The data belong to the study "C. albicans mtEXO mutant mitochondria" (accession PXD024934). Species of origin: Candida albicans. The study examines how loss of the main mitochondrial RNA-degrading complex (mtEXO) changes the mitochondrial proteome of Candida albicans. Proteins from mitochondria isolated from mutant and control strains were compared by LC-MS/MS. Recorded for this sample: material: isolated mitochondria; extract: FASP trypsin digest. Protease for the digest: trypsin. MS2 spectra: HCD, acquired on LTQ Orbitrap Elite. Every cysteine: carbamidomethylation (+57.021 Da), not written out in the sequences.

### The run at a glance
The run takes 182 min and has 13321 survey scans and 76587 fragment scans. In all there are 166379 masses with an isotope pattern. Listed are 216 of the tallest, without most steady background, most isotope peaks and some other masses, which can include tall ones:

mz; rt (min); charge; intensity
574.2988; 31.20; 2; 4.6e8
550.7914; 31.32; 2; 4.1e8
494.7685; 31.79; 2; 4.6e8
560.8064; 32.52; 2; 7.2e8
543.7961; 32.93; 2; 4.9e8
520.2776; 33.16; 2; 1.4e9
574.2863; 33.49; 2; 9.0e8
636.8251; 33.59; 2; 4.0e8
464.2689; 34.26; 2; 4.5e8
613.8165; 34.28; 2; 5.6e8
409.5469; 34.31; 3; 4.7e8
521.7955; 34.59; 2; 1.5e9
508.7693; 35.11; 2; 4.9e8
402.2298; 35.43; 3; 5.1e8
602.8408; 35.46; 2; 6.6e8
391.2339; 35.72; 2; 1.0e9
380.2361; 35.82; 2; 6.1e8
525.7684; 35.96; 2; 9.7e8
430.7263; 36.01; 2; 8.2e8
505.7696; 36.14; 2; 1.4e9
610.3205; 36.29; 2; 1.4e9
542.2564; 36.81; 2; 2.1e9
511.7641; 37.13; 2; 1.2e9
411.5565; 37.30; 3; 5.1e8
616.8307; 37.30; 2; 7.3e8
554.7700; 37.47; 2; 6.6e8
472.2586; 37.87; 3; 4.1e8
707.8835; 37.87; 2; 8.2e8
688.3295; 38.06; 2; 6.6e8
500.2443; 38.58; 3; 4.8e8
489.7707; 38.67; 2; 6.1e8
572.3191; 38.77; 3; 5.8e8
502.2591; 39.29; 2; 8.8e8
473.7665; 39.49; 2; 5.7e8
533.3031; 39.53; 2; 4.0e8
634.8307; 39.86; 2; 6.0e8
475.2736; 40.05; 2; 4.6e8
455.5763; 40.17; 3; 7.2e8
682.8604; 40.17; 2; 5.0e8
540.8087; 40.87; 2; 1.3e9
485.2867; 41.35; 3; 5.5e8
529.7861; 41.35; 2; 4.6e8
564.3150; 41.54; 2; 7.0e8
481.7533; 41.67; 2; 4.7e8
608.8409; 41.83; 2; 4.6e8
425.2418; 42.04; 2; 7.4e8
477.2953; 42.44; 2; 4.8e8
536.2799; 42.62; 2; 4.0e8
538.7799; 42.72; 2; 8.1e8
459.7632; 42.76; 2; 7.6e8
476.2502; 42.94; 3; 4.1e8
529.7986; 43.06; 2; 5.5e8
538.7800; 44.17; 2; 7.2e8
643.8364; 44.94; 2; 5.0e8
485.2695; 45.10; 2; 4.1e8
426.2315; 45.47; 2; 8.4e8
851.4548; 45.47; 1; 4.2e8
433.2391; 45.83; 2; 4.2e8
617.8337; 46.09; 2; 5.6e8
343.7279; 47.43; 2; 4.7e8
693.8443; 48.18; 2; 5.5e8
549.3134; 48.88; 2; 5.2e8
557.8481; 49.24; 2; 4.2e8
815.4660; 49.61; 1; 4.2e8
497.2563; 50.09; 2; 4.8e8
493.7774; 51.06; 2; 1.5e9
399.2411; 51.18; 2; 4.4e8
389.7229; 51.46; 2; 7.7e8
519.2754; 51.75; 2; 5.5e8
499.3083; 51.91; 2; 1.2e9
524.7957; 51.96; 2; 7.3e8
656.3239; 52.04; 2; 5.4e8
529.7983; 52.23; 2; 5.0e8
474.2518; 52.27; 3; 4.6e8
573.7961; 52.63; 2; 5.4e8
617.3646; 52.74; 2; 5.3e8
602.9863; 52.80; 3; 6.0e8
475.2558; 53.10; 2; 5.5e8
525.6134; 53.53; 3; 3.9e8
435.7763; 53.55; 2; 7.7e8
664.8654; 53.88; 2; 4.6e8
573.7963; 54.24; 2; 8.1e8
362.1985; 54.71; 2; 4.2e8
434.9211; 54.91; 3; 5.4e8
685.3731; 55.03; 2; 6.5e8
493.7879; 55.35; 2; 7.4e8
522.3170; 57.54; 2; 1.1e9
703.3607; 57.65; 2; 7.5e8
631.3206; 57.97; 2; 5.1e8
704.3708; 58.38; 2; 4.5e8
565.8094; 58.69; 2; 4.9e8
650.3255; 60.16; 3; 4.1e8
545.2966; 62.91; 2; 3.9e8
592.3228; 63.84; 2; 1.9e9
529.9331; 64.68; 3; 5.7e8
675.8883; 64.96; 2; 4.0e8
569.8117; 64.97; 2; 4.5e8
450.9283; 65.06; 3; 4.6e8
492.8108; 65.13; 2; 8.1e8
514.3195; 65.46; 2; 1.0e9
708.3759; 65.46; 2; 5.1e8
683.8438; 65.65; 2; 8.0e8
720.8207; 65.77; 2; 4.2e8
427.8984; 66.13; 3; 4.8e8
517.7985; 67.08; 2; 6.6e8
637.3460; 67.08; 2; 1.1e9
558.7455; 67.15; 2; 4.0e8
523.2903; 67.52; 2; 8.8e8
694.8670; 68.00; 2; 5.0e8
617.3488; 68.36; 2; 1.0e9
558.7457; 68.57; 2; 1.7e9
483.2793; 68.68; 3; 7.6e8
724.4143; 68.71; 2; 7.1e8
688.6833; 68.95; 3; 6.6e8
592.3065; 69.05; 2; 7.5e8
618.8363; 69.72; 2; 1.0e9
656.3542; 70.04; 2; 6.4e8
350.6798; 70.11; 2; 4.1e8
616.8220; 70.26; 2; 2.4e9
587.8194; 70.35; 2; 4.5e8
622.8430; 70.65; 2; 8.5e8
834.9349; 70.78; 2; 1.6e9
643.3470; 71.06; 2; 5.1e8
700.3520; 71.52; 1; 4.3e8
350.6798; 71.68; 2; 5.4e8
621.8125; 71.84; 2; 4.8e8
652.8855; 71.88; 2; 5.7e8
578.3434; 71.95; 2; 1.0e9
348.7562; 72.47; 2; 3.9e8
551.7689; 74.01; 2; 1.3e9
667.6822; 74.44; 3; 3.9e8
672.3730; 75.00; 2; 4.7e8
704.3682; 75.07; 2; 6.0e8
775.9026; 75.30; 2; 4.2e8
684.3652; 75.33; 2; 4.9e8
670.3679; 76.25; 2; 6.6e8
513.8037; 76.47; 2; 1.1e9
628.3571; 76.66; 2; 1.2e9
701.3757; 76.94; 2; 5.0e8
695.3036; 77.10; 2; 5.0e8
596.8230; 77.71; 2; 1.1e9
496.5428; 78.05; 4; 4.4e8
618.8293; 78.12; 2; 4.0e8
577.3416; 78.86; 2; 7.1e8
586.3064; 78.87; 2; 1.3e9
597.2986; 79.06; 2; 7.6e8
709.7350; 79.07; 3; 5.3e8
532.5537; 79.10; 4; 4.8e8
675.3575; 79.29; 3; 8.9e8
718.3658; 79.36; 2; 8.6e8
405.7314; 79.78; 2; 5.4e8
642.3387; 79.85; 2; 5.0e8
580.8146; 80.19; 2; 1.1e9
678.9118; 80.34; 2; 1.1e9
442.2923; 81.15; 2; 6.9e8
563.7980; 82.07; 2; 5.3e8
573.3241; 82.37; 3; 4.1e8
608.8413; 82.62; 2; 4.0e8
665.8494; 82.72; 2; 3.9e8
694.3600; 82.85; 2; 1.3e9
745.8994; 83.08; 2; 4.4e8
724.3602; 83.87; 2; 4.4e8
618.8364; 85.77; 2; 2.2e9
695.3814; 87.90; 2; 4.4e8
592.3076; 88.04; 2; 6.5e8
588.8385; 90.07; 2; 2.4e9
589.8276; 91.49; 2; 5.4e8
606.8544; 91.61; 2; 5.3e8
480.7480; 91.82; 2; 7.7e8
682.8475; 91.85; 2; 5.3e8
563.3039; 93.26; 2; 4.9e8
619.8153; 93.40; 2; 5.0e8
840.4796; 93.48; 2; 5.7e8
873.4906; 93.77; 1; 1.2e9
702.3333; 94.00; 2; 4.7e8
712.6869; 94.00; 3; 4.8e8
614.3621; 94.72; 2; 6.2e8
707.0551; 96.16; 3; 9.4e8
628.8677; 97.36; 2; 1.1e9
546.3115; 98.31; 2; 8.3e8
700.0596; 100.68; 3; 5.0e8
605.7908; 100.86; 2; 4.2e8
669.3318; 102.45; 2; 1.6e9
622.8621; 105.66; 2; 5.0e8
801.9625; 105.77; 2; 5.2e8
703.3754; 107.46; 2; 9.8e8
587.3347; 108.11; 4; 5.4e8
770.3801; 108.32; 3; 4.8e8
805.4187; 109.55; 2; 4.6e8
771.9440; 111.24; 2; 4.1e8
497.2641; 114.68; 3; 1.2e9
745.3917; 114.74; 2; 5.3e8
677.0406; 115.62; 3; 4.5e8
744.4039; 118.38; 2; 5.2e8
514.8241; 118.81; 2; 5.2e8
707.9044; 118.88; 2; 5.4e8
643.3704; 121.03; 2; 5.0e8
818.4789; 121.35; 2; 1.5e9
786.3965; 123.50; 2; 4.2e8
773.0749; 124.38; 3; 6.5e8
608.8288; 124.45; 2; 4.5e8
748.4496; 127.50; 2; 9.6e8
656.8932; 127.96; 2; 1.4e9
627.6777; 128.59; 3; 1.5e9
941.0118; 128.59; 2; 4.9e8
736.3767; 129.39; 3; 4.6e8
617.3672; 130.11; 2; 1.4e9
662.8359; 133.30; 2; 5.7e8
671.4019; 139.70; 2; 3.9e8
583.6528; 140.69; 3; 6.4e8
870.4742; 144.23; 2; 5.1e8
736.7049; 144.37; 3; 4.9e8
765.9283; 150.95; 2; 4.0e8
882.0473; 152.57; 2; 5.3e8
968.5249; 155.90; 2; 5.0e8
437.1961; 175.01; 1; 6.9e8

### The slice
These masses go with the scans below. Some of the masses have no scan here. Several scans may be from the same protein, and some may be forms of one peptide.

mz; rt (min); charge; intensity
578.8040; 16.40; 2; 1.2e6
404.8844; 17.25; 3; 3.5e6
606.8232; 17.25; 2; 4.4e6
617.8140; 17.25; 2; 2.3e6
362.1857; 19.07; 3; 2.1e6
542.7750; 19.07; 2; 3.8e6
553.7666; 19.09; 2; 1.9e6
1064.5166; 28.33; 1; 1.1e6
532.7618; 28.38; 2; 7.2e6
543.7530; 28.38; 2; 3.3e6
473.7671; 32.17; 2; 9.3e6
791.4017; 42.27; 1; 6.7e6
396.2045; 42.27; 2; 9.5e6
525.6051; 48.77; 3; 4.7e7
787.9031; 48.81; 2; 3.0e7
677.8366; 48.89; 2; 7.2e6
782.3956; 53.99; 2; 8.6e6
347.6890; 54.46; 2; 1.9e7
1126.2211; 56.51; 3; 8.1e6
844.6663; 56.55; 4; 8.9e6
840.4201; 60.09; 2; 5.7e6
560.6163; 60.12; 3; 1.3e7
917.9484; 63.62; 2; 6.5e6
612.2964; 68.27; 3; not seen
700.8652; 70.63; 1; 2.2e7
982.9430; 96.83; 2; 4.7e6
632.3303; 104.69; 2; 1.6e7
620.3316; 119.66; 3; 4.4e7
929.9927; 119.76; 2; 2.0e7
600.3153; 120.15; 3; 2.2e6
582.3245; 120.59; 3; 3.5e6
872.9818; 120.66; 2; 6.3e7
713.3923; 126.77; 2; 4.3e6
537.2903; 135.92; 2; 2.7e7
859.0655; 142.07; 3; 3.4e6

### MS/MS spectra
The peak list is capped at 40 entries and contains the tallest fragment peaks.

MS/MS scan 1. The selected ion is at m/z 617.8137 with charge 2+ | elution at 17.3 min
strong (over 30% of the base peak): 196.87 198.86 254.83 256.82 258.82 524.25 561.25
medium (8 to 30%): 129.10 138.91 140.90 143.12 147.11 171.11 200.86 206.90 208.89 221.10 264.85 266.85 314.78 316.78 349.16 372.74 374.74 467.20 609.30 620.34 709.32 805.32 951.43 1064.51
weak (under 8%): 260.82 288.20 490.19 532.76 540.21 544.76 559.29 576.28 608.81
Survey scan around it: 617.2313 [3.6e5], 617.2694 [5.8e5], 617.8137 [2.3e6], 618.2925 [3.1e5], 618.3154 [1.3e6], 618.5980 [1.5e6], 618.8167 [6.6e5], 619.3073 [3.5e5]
Annotation:
147.11  y1
951.43  y9
1064.51  y10
532.76  y10 2+
171.11  b2
709.32  b8
544.76  b11 2+
129.10  y1-H2O
524.25  y10-NH3 2+
143.12  a2
608.81  parent-H2O 2+
609.30  parent-NH3 2+
Interpretation: VAIGGSSDHNKK and a sodium ion in place of a proton (+21.982 Da), position not fixed by the fragments [40%]

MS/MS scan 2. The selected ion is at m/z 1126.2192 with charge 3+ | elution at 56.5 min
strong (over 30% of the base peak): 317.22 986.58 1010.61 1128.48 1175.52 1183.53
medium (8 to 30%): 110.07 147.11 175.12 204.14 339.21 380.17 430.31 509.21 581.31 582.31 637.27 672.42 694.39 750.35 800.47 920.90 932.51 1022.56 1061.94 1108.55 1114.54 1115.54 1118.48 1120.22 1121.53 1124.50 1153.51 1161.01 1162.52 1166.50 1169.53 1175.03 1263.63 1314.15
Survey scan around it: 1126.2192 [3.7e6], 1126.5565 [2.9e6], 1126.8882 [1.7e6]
Annotation:
147.11  y1
204.14  y2
317.22  y3
430.31  y4
672.42  y7
800.47  y9
1010.61  y11
380.17  b4
509.21  b5
637.27  b6
750.35  b7
1175.52  b12
1183.53  b23 2+
1118.48  b22-NH3 2+
1175.03  b23-NH3 2+
1120.22  parent-NH3 3+
339.21  int. PIGA
110.07  immonium H
Interpretation: GQGHEQLGSGSHNHNANNANNNIPIGAGNAIIGK picked at isotope +1 [60%]; GQGHEQLGSGSHNHNANN[Deamidated]ANNNIPIGAGNAIIGK [5%]; GQGHEQLGSGSHNHN[Deamidated]ANNANNNIPIGAGNAIIGK [5%]; GQGHEQLGSGSHN[Deamidated]HNANNANNNIPIGAGNAIIGK [5%]

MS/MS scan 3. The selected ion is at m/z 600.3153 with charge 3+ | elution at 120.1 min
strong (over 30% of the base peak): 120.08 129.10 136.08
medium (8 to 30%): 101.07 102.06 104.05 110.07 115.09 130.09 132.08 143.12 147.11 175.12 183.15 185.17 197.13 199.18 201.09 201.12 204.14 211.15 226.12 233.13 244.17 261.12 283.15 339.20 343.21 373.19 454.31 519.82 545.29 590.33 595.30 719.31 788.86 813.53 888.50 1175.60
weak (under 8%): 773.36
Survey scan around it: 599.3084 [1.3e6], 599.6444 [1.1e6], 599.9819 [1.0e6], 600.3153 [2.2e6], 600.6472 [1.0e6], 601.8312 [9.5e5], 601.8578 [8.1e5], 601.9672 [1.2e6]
Annotation:
175.12  y1
343.21  y3
719.31  y6
1175.60  y10
339.20  int. PIQ
101.07  immonium Q
120.08  immonium F
Interpretation: DGIPIQPVFITCDPAR [90%]

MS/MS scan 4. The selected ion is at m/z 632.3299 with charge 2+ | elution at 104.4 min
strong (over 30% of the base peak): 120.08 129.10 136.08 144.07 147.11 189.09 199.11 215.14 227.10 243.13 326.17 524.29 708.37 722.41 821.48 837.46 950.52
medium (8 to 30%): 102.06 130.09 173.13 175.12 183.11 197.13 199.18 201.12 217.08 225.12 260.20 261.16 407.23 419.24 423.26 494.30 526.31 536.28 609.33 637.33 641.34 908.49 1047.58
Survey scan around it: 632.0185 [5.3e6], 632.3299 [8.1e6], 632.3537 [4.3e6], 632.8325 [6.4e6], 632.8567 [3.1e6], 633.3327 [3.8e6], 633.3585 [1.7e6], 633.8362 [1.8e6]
Annotation:
147.11  y1
260.20  y2
423.26  y3
494.30  y4
609.33  y5
722.41  y6
821.48  y7
950.52  y8
1047.58  y9
524.29  y9 2+
217.08  b2
129.10  y1-H2O
130.09  y1-NH3
189.09  a2
326.17  int. PEV
102.06  immonium E
136.08  immonium Y
Interpretation: DTPEVLDAYLK [99%]
Likely co-fragmented peptide: ELLSLATFQNK, 2+, precursor 632.35. Ions: b2 243.13, y2 261.16, y4 536.28, y5 637.33, y6 708.37, y8 908.49

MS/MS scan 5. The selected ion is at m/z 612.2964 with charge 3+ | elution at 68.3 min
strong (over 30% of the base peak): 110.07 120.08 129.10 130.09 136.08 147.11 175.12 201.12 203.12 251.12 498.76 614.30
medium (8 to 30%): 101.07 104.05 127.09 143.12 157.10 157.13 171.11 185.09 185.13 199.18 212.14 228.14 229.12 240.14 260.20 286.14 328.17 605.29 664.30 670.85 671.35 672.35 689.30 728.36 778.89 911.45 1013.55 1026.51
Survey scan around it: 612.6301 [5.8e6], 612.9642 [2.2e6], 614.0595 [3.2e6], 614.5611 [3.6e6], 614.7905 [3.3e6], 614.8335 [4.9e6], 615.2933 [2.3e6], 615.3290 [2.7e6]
Annotation:
147.11  y1
260.20  y2
670.85  y13 2+
728.36  y14 2+
778.89  y15 2+
129.10  y1-H2O
130.09  y1-NH3
251.12  a2
228.14  int. GLG
286.14  int. N[Deamidated]GL
101.07  immonium Q
104.05  immonium M
110.07  immonium H
120.08  immonium F
671.35  y13 2+ isotope
Interpretation: FMTN[Deamidated]GLGSEHESGVQIK [60%]

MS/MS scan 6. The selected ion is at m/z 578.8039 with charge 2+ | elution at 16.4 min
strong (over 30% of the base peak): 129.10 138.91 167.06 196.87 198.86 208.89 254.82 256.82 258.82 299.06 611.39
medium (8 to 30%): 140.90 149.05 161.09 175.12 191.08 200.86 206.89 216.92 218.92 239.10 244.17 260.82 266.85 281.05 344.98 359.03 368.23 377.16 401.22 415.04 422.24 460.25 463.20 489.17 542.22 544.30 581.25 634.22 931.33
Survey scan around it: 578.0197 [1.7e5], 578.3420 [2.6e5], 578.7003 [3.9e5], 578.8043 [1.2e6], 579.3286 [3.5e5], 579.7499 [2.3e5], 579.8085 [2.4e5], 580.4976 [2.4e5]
Annotation:
244.17  y2
611.39  y6
129.10  y1-H2O
161.09  a2
Interpretation: STNNEPAAKPK [60%]

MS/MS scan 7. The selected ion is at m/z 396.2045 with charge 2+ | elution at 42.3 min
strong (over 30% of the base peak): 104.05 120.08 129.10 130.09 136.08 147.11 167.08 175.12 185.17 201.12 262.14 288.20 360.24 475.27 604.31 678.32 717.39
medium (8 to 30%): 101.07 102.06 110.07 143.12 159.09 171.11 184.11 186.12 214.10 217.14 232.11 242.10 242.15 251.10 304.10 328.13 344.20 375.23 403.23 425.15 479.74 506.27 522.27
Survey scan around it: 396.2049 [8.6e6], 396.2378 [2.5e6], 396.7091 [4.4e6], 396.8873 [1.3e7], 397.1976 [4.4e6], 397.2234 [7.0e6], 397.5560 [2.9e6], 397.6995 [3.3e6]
Annotation:
147.11  y1
262.14  y2
375.23  y3
506.27  y4
678.32  y6
171.11  b2
129.10  y1-H2O
130.09  y1-NH3
143.12  a2
304.10  int. GDM
104.05  immonium M
Interpretation: LGDMLDK [99%]
Likely co-fragmented peptide: VIQMLEDGKR, 3+, precursor 396.89. Ions: y1 175.12, y3 360.24, y4 475.27, y5 604.31, y6 717.39

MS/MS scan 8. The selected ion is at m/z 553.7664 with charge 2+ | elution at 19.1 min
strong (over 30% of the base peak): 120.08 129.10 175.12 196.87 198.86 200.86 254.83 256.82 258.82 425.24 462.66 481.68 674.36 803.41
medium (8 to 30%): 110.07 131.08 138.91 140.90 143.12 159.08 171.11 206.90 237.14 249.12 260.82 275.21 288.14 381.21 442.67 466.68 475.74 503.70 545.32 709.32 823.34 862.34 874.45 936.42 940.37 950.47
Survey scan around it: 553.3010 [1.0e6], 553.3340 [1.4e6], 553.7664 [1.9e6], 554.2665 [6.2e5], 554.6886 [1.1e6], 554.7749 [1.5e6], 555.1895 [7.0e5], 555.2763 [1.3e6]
Annotation:
823.34  y8
936.42  y9
171.11  b2
709.32  b8
129.10  y1-H2O
143.12  a2
110.07  immonium H
Interpretation: VAIGGSSDHNK + a sodium ion in place of a proton (+21.982 Da) (site open) [40%]

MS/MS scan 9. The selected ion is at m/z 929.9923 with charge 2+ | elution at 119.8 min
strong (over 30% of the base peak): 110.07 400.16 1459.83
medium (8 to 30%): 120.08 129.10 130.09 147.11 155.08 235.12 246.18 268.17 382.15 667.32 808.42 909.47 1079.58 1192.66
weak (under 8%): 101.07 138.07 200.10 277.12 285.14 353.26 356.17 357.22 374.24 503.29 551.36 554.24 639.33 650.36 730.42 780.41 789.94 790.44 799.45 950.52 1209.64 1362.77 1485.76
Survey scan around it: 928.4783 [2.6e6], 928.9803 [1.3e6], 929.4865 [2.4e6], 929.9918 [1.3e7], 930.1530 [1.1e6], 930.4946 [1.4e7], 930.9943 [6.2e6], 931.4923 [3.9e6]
Annotation:
147.11  y1
246.18  y2
374.24  y3
503.29  y4
650.36  y5
808.42  y7
909.47  y8
1079.58  y10
1192.66  y11
1362.77  y13
1459.83  y14
730.42  y14 2+
400.16  b3
554.24  b5
667.32  b6
780.41  b7
950.52  b9
1209.64  b12
1485.76  b14
129.10  y1-H2O
130.09  y1-NH3
357.22  y3-NH3
789.94  y15-H2O 2+
382.15  b3-H2O
639.33  a6
155.08  int. PG
268.17  int. PGI
277.12  int. FE
285.14  int. FH
551.36  int. PGIIGL
101.07  immonium Q
110.07  immonium H
120.08  immonium F
790.44  y15-H2O 2+ isotope
Interpretation: DFHPGIIGLTGTFEQVK [99%]

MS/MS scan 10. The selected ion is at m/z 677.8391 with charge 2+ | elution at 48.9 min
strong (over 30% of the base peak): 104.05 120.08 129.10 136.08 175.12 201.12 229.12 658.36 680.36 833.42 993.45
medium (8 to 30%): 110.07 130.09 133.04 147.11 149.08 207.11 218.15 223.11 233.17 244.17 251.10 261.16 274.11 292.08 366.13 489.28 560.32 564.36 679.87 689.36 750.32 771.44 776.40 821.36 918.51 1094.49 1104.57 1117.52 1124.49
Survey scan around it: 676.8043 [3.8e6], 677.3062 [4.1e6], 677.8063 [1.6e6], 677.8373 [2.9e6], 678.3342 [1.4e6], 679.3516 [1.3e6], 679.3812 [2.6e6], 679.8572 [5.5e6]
Annotation:
175.12  y1
658.36  y5
771.44  y6
918.51  y7
1104.57  y9
251.10  b2
366.13  b3
223.11  a2
274.11  int. SDA
120.08  immonium F
136.08  immonium Y
Interpretation: YSDAFIPEKER [99%]
Likely co-fragmented peptide: DIMCGSEASQVR, 2+, precursor 676.80. Ions: b2 229.12, y4 489.28, y5 560.32, y6 689.36, y7 776.40, y8 833.42, y9 993.45, y10 1124.49

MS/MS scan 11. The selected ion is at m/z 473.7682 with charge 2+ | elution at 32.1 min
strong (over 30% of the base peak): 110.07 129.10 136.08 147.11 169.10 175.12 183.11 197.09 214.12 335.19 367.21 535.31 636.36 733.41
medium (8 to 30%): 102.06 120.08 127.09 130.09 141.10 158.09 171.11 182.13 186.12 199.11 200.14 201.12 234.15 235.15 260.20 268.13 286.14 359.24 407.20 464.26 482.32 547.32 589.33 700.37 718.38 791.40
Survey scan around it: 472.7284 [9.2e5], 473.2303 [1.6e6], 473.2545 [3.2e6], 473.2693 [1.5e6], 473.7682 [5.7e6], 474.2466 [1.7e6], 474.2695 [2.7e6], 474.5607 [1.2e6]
Annotation:
147.11  y1
234.15  y2
335.19  y3
535.31  y5
636.36  y6
733.41  y7
367.21  y7 2+
214.12  b2
129.10  y1-H2O
130.09  y1-NH3
197.09  b2-NH3
186.12  a2
268.13  int. PTS-H2O
286.14  int. PTS
Interpretation: VNPTSITSK [99%]

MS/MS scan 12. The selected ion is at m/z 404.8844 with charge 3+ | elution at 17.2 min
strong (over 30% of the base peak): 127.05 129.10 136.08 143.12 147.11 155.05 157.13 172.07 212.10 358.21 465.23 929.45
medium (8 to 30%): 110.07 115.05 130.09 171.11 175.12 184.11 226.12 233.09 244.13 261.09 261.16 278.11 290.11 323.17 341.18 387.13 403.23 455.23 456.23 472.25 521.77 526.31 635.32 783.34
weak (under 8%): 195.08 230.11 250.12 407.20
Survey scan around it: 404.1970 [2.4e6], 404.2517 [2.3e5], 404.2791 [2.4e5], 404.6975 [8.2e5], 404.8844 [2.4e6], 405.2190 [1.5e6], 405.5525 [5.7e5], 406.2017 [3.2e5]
Annotation:
147.11  y1
526.31  y4
929.45  y9
465.23  y9 2+
521.77  y10 2+
171.11  b2
129.10  y1-H2O
130.09  y1-NH3
456.23  y9-H2O 2+
143.12  a2
110.07  immonium H
Interpretation: VAIGGSSDHNKK [90%]

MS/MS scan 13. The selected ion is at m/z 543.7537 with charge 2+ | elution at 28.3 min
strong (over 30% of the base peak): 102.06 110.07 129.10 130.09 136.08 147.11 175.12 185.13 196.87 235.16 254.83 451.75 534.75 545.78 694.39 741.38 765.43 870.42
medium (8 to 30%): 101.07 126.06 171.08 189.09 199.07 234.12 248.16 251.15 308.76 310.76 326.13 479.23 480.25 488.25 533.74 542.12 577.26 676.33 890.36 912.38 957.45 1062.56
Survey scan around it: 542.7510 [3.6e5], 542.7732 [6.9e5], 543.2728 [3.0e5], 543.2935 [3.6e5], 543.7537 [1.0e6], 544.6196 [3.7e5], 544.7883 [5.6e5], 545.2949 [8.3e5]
Annotation:
147.11  y1
248.16  y2
741.38  y7
870.42  y8
957.45  y9
479.23  y9 2+
129.10  y1-H2O
130.09  y1-NH3
199.07  b2-H2O
102.06  a1
189.09  a2
534.75  parent-H2O 2+
Interpretation: ESEALESATK and a sodium ion in place of a proton (+21.982 Da), position not fixed by the fragments [90%]

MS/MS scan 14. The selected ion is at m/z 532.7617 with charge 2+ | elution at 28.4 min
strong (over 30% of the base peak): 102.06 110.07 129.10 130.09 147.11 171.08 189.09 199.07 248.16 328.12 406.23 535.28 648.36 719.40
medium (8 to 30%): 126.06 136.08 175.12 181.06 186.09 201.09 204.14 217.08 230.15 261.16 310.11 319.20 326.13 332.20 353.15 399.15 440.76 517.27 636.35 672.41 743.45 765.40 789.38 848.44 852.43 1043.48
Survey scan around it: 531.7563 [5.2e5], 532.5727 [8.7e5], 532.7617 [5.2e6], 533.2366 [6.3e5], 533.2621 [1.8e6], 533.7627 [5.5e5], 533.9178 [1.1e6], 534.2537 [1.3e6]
Relative to scan 13, this peptide measures about 21.98 Da lighter. Recurring here: scan 13's y1 and y2. Shifted by that mass: that scan's y7 to 719.40, y8 to 848.44.
Annotation:
147.11  y1
248.16  y2
319.20  y3
406.23  y4
535.28  y5
648.36  y6
719.40  y7
848.44  y8
217.08  b2
129.10  y1-H2O
130.09  y1-NH3
230.15  y2-H2O
517.27  y5-H2O
199.07  b2-H2O
328.12  b3-H2O
399.15  b4-H2O
102.06  a1
189.09  a2
201.09  int. EA
Interpretation: ESEALESATK [99%]

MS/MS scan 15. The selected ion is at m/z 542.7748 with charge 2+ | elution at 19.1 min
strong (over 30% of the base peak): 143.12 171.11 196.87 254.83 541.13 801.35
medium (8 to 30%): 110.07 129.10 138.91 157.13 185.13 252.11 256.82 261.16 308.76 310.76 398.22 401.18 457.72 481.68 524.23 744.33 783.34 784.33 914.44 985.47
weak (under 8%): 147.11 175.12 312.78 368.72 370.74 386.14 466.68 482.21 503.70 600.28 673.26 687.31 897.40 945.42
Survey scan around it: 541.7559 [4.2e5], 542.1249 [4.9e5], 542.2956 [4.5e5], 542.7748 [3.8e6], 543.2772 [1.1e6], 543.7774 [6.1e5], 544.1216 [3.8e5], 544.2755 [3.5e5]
Relative to scan 12, the neutral mass is about 128.10 Da lighter. Shared peaks include scan 12's b2 and y1. Shifted by that mass, divided by the ion's charge: that scan's y4 to 398.22 (y3 here), y9 to 801.35 (y8 here), y9 2+ to 401.18 (y8 2+ here), y10 2+ to 457.72 (y9 2+ here).
Annotation:
147.11  y1
261.16  y2
398.22  y3
600.28  y5
687.31  y6
744.33  y7
801.35  y8
401.18  y8 2+
914.44  y9
457.72  y9 2+
985.47  y10
171.11  b2
129.10  y1-H2O
783.34  y8-H2O
784.33  y8-NH3
897.40  y9-NH3
143.12  a2
157.13  int. AI-CO
185.13  int. AI
252.11  int. HN
110.07  immonium H
Interpretation: VAIGGSSDHNK [99%]

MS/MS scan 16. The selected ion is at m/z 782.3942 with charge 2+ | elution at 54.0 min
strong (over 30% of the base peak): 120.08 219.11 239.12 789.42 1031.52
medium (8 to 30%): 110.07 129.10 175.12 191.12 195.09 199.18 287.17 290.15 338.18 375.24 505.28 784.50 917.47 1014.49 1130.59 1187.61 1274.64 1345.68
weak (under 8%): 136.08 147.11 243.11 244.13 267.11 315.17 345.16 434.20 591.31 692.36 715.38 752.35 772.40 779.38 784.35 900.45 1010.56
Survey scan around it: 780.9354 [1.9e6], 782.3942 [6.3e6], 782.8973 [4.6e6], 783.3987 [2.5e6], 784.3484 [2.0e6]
Annotation:
175.12  y1
375.24  y3
591.31  y5
692.36  y6
789.42  y7
917.47  y8
1031.52  y9
1130.59  y10
1187.61  y11
1274.64  y12
1345.68  y13
219.11  b2
290.15  b3
900.45  y8-NH3
1014.49  y9-NH3
191.12  a2
243.11  int. NQ
244.13  int. SGV
315.17  int. ASGV
120.08  immonium F
Interpretation: FAASGVNQPTSESLR [99%]

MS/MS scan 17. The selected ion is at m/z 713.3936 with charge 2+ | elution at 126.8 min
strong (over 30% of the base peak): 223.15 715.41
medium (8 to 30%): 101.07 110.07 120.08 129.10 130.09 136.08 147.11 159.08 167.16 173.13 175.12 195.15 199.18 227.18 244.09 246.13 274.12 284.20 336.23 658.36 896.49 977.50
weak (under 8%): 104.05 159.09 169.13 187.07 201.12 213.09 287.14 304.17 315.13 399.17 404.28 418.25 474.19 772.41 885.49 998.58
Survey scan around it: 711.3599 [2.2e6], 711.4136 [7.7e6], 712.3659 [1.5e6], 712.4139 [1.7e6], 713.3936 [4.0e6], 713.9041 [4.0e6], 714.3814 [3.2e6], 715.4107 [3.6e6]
Annotation:
147.11  y1
658.36  y5
772.41  y6
885.49  y7
998.58  y8
187.07  b2
244.09  b3
315.13  b4
129.10  y1-H2O
130.09  y1-NH3
159.08  a2
287.14  a4
159.09  immonium W
Interpretation: GEGAILINPWDIK [99%]

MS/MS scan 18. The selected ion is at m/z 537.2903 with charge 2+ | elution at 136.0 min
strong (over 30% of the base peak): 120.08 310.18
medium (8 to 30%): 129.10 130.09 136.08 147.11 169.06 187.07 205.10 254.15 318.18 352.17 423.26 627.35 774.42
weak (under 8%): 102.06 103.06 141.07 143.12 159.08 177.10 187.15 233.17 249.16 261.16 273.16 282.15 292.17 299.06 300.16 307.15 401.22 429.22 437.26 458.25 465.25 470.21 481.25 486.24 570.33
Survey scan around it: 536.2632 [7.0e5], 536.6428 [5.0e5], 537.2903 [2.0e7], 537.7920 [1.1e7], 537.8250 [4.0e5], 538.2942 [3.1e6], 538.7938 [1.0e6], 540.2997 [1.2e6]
Annotation:
147.11  y1
310.18  y2
423.26  y3
570.33  y4
627.35  y5
774.42  y6
187.07  b2
300.16  b3
129.10  y1-H2O
130.09  y1-NH3
292.17  y2-H2O
169.06  b2-H2O
282.15  b3-H2O
429.22  b4-H2O
486.24  b5-H2O
102.06  a1
159.08  a2
177.10  int. FG-CO
205.10  int. FG
233.17  int. IF-CO
261.16  int. IF
318.18  int. GIF
352.17  int. FGF
465.25  int. IFGF
481.25  int. GFLY
120.08  immonium F
136.08  immonium Y
Interpretation: EGIFGFLYK [99%]

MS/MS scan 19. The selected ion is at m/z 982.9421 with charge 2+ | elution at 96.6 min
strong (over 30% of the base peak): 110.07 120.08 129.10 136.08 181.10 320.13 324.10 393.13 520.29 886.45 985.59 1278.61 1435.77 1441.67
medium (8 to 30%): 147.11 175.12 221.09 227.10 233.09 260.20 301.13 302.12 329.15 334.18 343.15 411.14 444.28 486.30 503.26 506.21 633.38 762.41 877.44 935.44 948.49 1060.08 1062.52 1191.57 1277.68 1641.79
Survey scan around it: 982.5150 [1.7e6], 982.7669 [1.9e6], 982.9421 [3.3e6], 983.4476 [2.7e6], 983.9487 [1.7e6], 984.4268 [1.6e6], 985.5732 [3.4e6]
Annotation:
175.12  y1
520.29  y4
633.38  y5
762.41  y6
948.49  y8
1062.52  y9
1191.57  y10
1278.61  y11
1441.67  y12
1641.79  y14
324.10  b2
411.14  b3
503.26  y4-NH3
393.13  b3-H2O
506.21  b4-H2O
120.08  immonium F
136.08  immonium Y
Interpretation: YCSIYSENGEEIPTFR [99%]

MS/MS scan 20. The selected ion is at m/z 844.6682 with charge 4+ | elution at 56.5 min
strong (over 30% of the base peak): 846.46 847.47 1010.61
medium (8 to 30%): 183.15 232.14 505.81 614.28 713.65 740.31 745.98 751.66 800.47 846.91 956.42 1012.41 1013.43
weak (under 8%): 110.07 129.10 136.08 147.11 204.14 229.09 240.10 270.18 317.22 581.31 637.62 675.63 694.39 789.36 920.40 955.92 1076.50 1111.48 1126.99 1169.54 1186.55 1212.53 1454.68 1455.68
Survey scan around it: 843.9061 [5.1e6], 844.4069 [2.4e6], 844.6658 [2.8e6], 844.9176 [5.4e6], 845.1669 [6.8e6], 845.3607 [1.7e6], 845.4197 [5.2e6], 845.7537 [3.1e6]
Annotation:
147.11  y1
204.14  y2
317.22  y3
800.47  y9
1010.61  y11
505.81  y11 2+
920.40  b18 2+
955.92  b19 2+
637.62  b19 3+
675.63  b20 3+
713.65  b21 3+
1126.99  b22 2+
751.66  b22 3+
789.36  b23 3+
129.10  y1-H2O
110.07  immonium H
956.42  b19 2+ isotope
Interpretation: GQGHEQLGSGSHNHNANNANNNIPIGAGNAIIGK [90%]

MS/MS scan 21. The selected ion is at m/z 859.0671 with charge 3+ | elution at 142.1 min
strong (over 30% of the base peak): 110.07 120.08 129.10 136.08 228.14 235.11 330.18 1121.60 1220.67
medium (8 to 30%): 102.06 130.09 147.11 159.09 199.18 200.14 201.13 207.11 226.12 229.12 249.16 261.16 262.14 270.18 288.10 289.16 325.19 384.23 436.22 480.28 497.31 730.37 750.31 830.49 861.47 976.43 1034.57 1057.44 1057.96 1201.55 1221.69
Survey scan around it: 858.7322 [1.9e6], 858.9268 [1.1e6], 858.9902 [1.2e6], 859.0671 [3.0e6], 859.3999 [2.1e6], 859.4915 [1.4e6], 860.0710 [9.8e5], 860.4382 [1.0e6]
Annotation:
147.11  y1
262.14  y2
730.37  y6
1201.55  y10
235.11  b2
129.10  y1-H2O
130.09  y1-NH3
330.18  b3-H2O
207.11  a2
201.13  int. SI
229.12  int. LD
102.06  immonium E
110.07  immonium H
120.08  immonium F
136.08  immonium Y
Interpretation: FSILYFGFTHCPDVCPEELDK picked at isotope +1 [90%]

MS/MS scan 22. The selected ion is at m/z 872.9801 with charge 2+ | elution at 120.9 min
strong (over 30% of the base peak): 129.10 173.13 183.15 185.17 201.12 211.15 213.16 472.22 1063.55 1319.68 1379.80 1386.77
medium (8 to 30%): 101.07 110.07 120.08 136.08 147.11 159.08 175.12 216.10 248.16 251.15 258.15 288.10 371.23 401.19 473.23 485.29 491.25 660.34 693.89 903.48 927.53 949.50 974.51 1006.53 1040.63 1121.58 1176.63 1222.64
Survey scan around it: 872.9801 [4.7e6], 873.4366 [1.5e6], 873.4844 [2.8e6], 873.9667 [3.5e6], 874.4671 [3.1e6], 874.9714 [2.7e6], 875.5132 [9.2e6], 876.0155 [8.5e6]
Annotation:
147.11  y1
248.16  y2
491.25  y4
949.50  y8
1006.53  y9
1063.55  y10
1176.63  y11
1386.77  y13
693.89  y13 2+
201.12  b2
258.15  b3
129.10  y1-H2O
473.23  y4-H2O
173.13  a2
101.07  immonium Q
120.08  immonium F
Interpretation: SIGTPLIGGPFTLQDTK [99%]

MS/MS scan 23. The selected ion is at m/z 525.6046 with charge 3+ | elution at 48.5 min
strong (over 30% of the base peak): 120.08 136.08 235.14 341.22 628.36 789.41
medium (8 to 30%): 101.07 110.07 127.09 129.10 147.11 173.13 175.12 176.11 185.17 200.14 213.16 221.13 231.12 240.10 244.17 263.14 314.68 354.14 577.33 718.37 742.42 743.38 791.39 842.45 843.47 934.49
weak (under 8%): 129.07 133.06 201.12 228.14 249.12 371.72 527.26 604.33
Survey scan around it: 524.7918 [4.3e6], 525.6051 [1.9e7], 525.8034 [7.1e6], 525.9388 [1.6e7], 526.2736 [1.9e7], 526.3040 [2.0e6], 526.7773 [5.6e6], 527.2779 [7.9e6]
Annotation:
175.12  y1
628.36  y5
314.68  y5 2+
743.38  y6
842.45  y7
249.12  b2
231.12  b2-H2O
221.13  a2
101.07  immonium Q
120.08  immonium F
Interpretation: FTEQNLVDPNNKR [90%]

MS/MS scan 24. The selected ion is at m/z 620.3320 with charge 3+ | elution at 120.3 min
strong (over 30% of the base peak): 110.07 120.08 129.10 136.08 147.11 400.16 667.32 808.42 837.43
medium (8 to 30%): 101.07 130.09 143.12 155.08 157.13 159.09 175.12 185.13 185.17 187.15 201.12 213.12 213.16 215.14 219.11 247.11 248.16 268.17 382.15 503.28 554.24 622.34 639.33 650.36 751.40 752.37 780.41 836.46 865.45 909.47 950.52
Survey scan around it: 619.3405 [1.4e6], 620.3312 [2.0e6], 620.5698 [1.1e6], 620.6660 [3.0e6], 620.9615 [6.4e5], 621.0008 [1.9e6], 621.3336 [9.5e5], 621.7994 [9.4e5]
Same neutral mass as scan 9, at another charge and at about the same time. Shared peaks include that scan's b6, b7, b9, y1, y4, y5, y7 and y8.
Annotation:
147.11  y1
503.28  y4
650.36  y5
751.40  y6
808.42  y7
909.47  y8
400.16  b3
554.24  b5
667.32  b6
780.41  b7
837.43  b8
950.52  b9
129.10  y1-H2O
130.09  y1-NH3
382.15  b3-H2O
639.33  a6
155.08  int. PG
187.15  int. LT-CO
215.14  int. LT
268.17  int. PGI
101.07  immonium Q
110.07  immonium H
120.08  immonium F
Interpretation: DFHPGIIGLTGTFEQVK [99%]

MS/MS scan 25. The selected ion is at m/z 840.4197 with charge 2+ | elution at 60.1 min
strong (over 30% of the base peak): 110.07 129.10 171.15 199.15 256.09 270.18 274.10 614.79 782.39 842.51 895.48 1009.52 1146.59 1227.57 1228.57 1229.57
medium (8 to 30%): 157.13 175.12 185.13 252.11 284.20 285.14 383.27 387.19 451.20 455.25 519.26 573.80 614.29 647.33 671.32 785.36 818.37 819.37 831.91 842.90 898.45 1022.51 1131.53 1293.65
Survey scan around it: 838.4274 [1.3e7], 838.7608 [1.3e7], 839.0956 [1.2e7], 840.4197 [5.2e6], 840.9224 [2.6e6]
Annotation:
175.12  y1
782.39  y8
895.48  y9
1009.52  y10
1146.59  y11
573.80  y11 2+
1293.65  y12
647.33  y12 2+
274.10  b3
387.19  b4
671.32  b6
785.36  b7
898.45  b8
256.09  b3-H2O
831.91  parent-NH3 2+
157.13  int. AL-CO
185.13  int. AL
252.11  int. HN
285.14  int. FH
110.07  immonium H
Interpretation: DSALFHNLPAASHSGR [99%]

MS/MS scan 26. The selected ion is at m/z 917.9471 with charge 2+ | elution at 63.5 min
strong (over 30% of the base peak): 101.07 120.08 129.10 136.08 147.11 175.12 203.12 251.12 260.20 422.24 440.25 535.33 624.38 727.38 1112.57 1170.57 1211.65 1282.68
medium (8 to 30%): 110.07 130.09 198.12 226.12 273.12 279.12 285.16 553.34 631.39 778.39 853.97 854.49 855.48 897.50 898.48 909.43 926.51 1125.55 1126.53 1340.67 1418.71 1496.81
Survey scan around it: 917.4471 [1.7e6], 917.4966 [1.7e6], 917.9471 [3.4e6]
Annotation:
147.11  y1
260.20  y2
631.39  y6
897.50  y8
1170.57  y11
1340.67  y13
778.39  y15 2+
279.12  b2
129.10  y1-H2O
130.09  y1-NH3
251.12  a2
273.12  int. TNG
285.16  int. NGL
101.07  immonium Q
110.07  immonium H
120.08  immonium F
Interpretation: FMTNGLGSEHESGVQIK picked at isotope +1 [90%]

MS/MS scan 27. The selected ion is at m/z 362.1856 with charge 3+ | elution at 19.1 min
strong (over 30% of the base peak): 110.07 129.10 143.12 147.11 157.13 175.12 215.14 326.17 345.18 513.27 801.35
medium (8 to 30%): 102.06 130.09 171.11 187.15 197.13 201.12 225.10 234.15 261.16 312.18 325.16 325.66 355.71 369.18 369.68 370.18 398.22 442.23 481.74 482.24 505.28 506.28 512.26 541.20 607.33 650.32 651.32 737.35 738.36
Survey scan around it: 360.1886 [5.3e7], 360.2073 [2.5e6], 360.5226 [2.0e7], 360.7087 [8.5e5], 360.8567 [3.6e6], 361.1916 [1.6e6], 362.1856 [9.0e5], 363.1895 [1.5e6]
Same neutral mass as scan 15, in a different charge state and at about the same time. Recurring here: that scan's b2, y1, y2, y3 and y8.
Annotation:
147.11  y1
261.16  y2
398.22  y3
801.35  y8
171.11  b2
129.10  y1-H2O
130.09  y1-NH3
143.12  a2
110.07  immonium H
Interpretation: VAIGGSSDHNK [99%]

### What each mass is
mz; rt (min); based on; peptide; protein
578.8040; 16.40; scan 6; STNNEPAAKPK (uncertain); SCO1, if the peptide is right
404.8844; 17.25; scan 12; VAIGGSSDHNKK; SCO1
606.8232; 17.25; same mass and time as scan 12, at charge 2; VAIGGSSDHNKK; SCO1
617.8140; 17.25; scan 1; VAIGGSSDHNKK, carrying a sodium ion in place of a proton (+21.982 Da) at an undetermined site (only a guess); SCO1, if the peptide is right
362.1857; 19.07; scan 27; VAIGGSSDHNK; SCO1
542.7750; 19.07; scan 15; VAIGGSSDHNK; SCO1
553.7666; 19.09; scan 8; VAIGGSSDHNK with a sodium ion in place of a proton (+21.982 Da) (unlocalised) (only a guess); SCO1, if the peptide is right
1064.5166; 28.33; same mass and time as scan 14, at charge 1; ESEALESATK; SCO1
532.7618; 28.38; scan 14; ESEALESATK; SCO1
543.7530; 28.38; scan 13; ESEALESATK + a sodium ion in place of a proton (+21.982 Da) (site open); SCO1
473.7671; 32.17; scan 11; VNPTSITSK; MHD domain-containing protein (A0A1D8PL12)
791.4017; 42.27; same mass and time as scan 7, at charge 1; LGDMLDK; SCO1
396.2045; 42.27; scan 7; LGDMLDK; SCO1
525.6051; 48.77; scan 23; FTEQNLVDPNNKR; SCO1
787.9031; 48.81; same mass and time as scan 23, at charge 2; FTEQNLVDPNNKR; SCO1
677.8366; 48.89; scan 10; YSDAFIPEKER; SCO1
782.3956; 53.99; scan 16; FAASGVNQPTSESLR; SHO1
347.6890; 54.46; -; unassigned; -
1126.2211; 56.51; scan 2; GQGHEQLGSGSHNHNANNANNNIPIGAGNAIIGK picked at isotope +1 (uncertain); SHO1, if the peptide is right
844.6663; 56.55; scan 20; GQGHEQLGSGSHNHNANNANNNIPIGAGNAIIGK; SHO1
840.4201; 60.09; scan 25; DSALFHNLPAASHSGR; MHD domain-containing protein (A0A1D8PL12)
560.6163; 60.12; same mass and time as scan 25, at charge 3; DSALFHNLPAASHSGR; MHD domain-containing protein (A0A1D8PL12)
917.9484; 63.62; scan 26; FMTNGLGSEHESGVQIK picked at isotope +1; MHD domain-containing protein (A0A1D8PL12)
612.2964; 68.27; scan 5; FMTN[Deamidated]GLGSEHESGVQIK (uncertain); MHD domain-containing protein (A0A1D8PL12), if the peptide is right
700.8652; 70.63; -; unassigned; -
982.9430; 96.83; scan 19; YCSIYSENGEEIPTFR; MHD domain-containing protein (A0A1D8PL12)
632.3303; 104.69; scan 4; DTPEVLDAYLK; SCO1
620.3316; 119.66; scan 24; DFHPGIIGLTGTFEQVK; SCO1
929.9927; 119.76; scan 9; DFHPGIIGLTGTFEQVK; SCO1
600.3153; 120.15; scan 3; DGIPIQPVFITCDPAR; SCO1
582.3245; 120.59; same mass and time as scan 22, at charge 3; SIGTPLIGGPFTLQDTK; SCO1
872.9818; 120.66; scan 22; SIGTPLIGGPFTLQDTK; SCO1
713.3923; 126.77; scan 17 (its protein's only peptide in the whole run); GEGAILINPWDIK; TPS3 (rests on one peptide)
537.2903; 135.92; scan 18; EGIFGFLYK; SCO1
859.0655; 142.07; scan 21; FSILYFGFTHCPDVCPEELDK picked at isotope +1; SCO1

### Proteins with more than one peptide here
- Scans 3, 4, 7, 9, 10, 12, 13, 14, 15, 18, 21, 22, 23, 24 and 27: 12 peptides of Cu-binding protein (SCO1, A0A1D8PTX2). These scans cover residues 55-66, 112-128, 132-172, 176-219, 265-274, 278-288 and 293-301 of its 301 residues. Scans 1, 6 and 8 may belong here too.
- Scans 11, 19, 25 and 26: 4 peptides of MHD domain-containing protein (CAALFM_C400420CA, A0A1D8PL12). These scans cover residues 542-557, 655-663, 759-775 and 785-800 of its 811 residues. Scan 5 may belong here too.
- Scans 16 and 20: 2 peptides of High osmolarity signaling protein SHO1 (SHO1, Q5AQ36). These scans cover residues 141-174 and 184-198 of its 388 residues. Scan 2 may belong here too.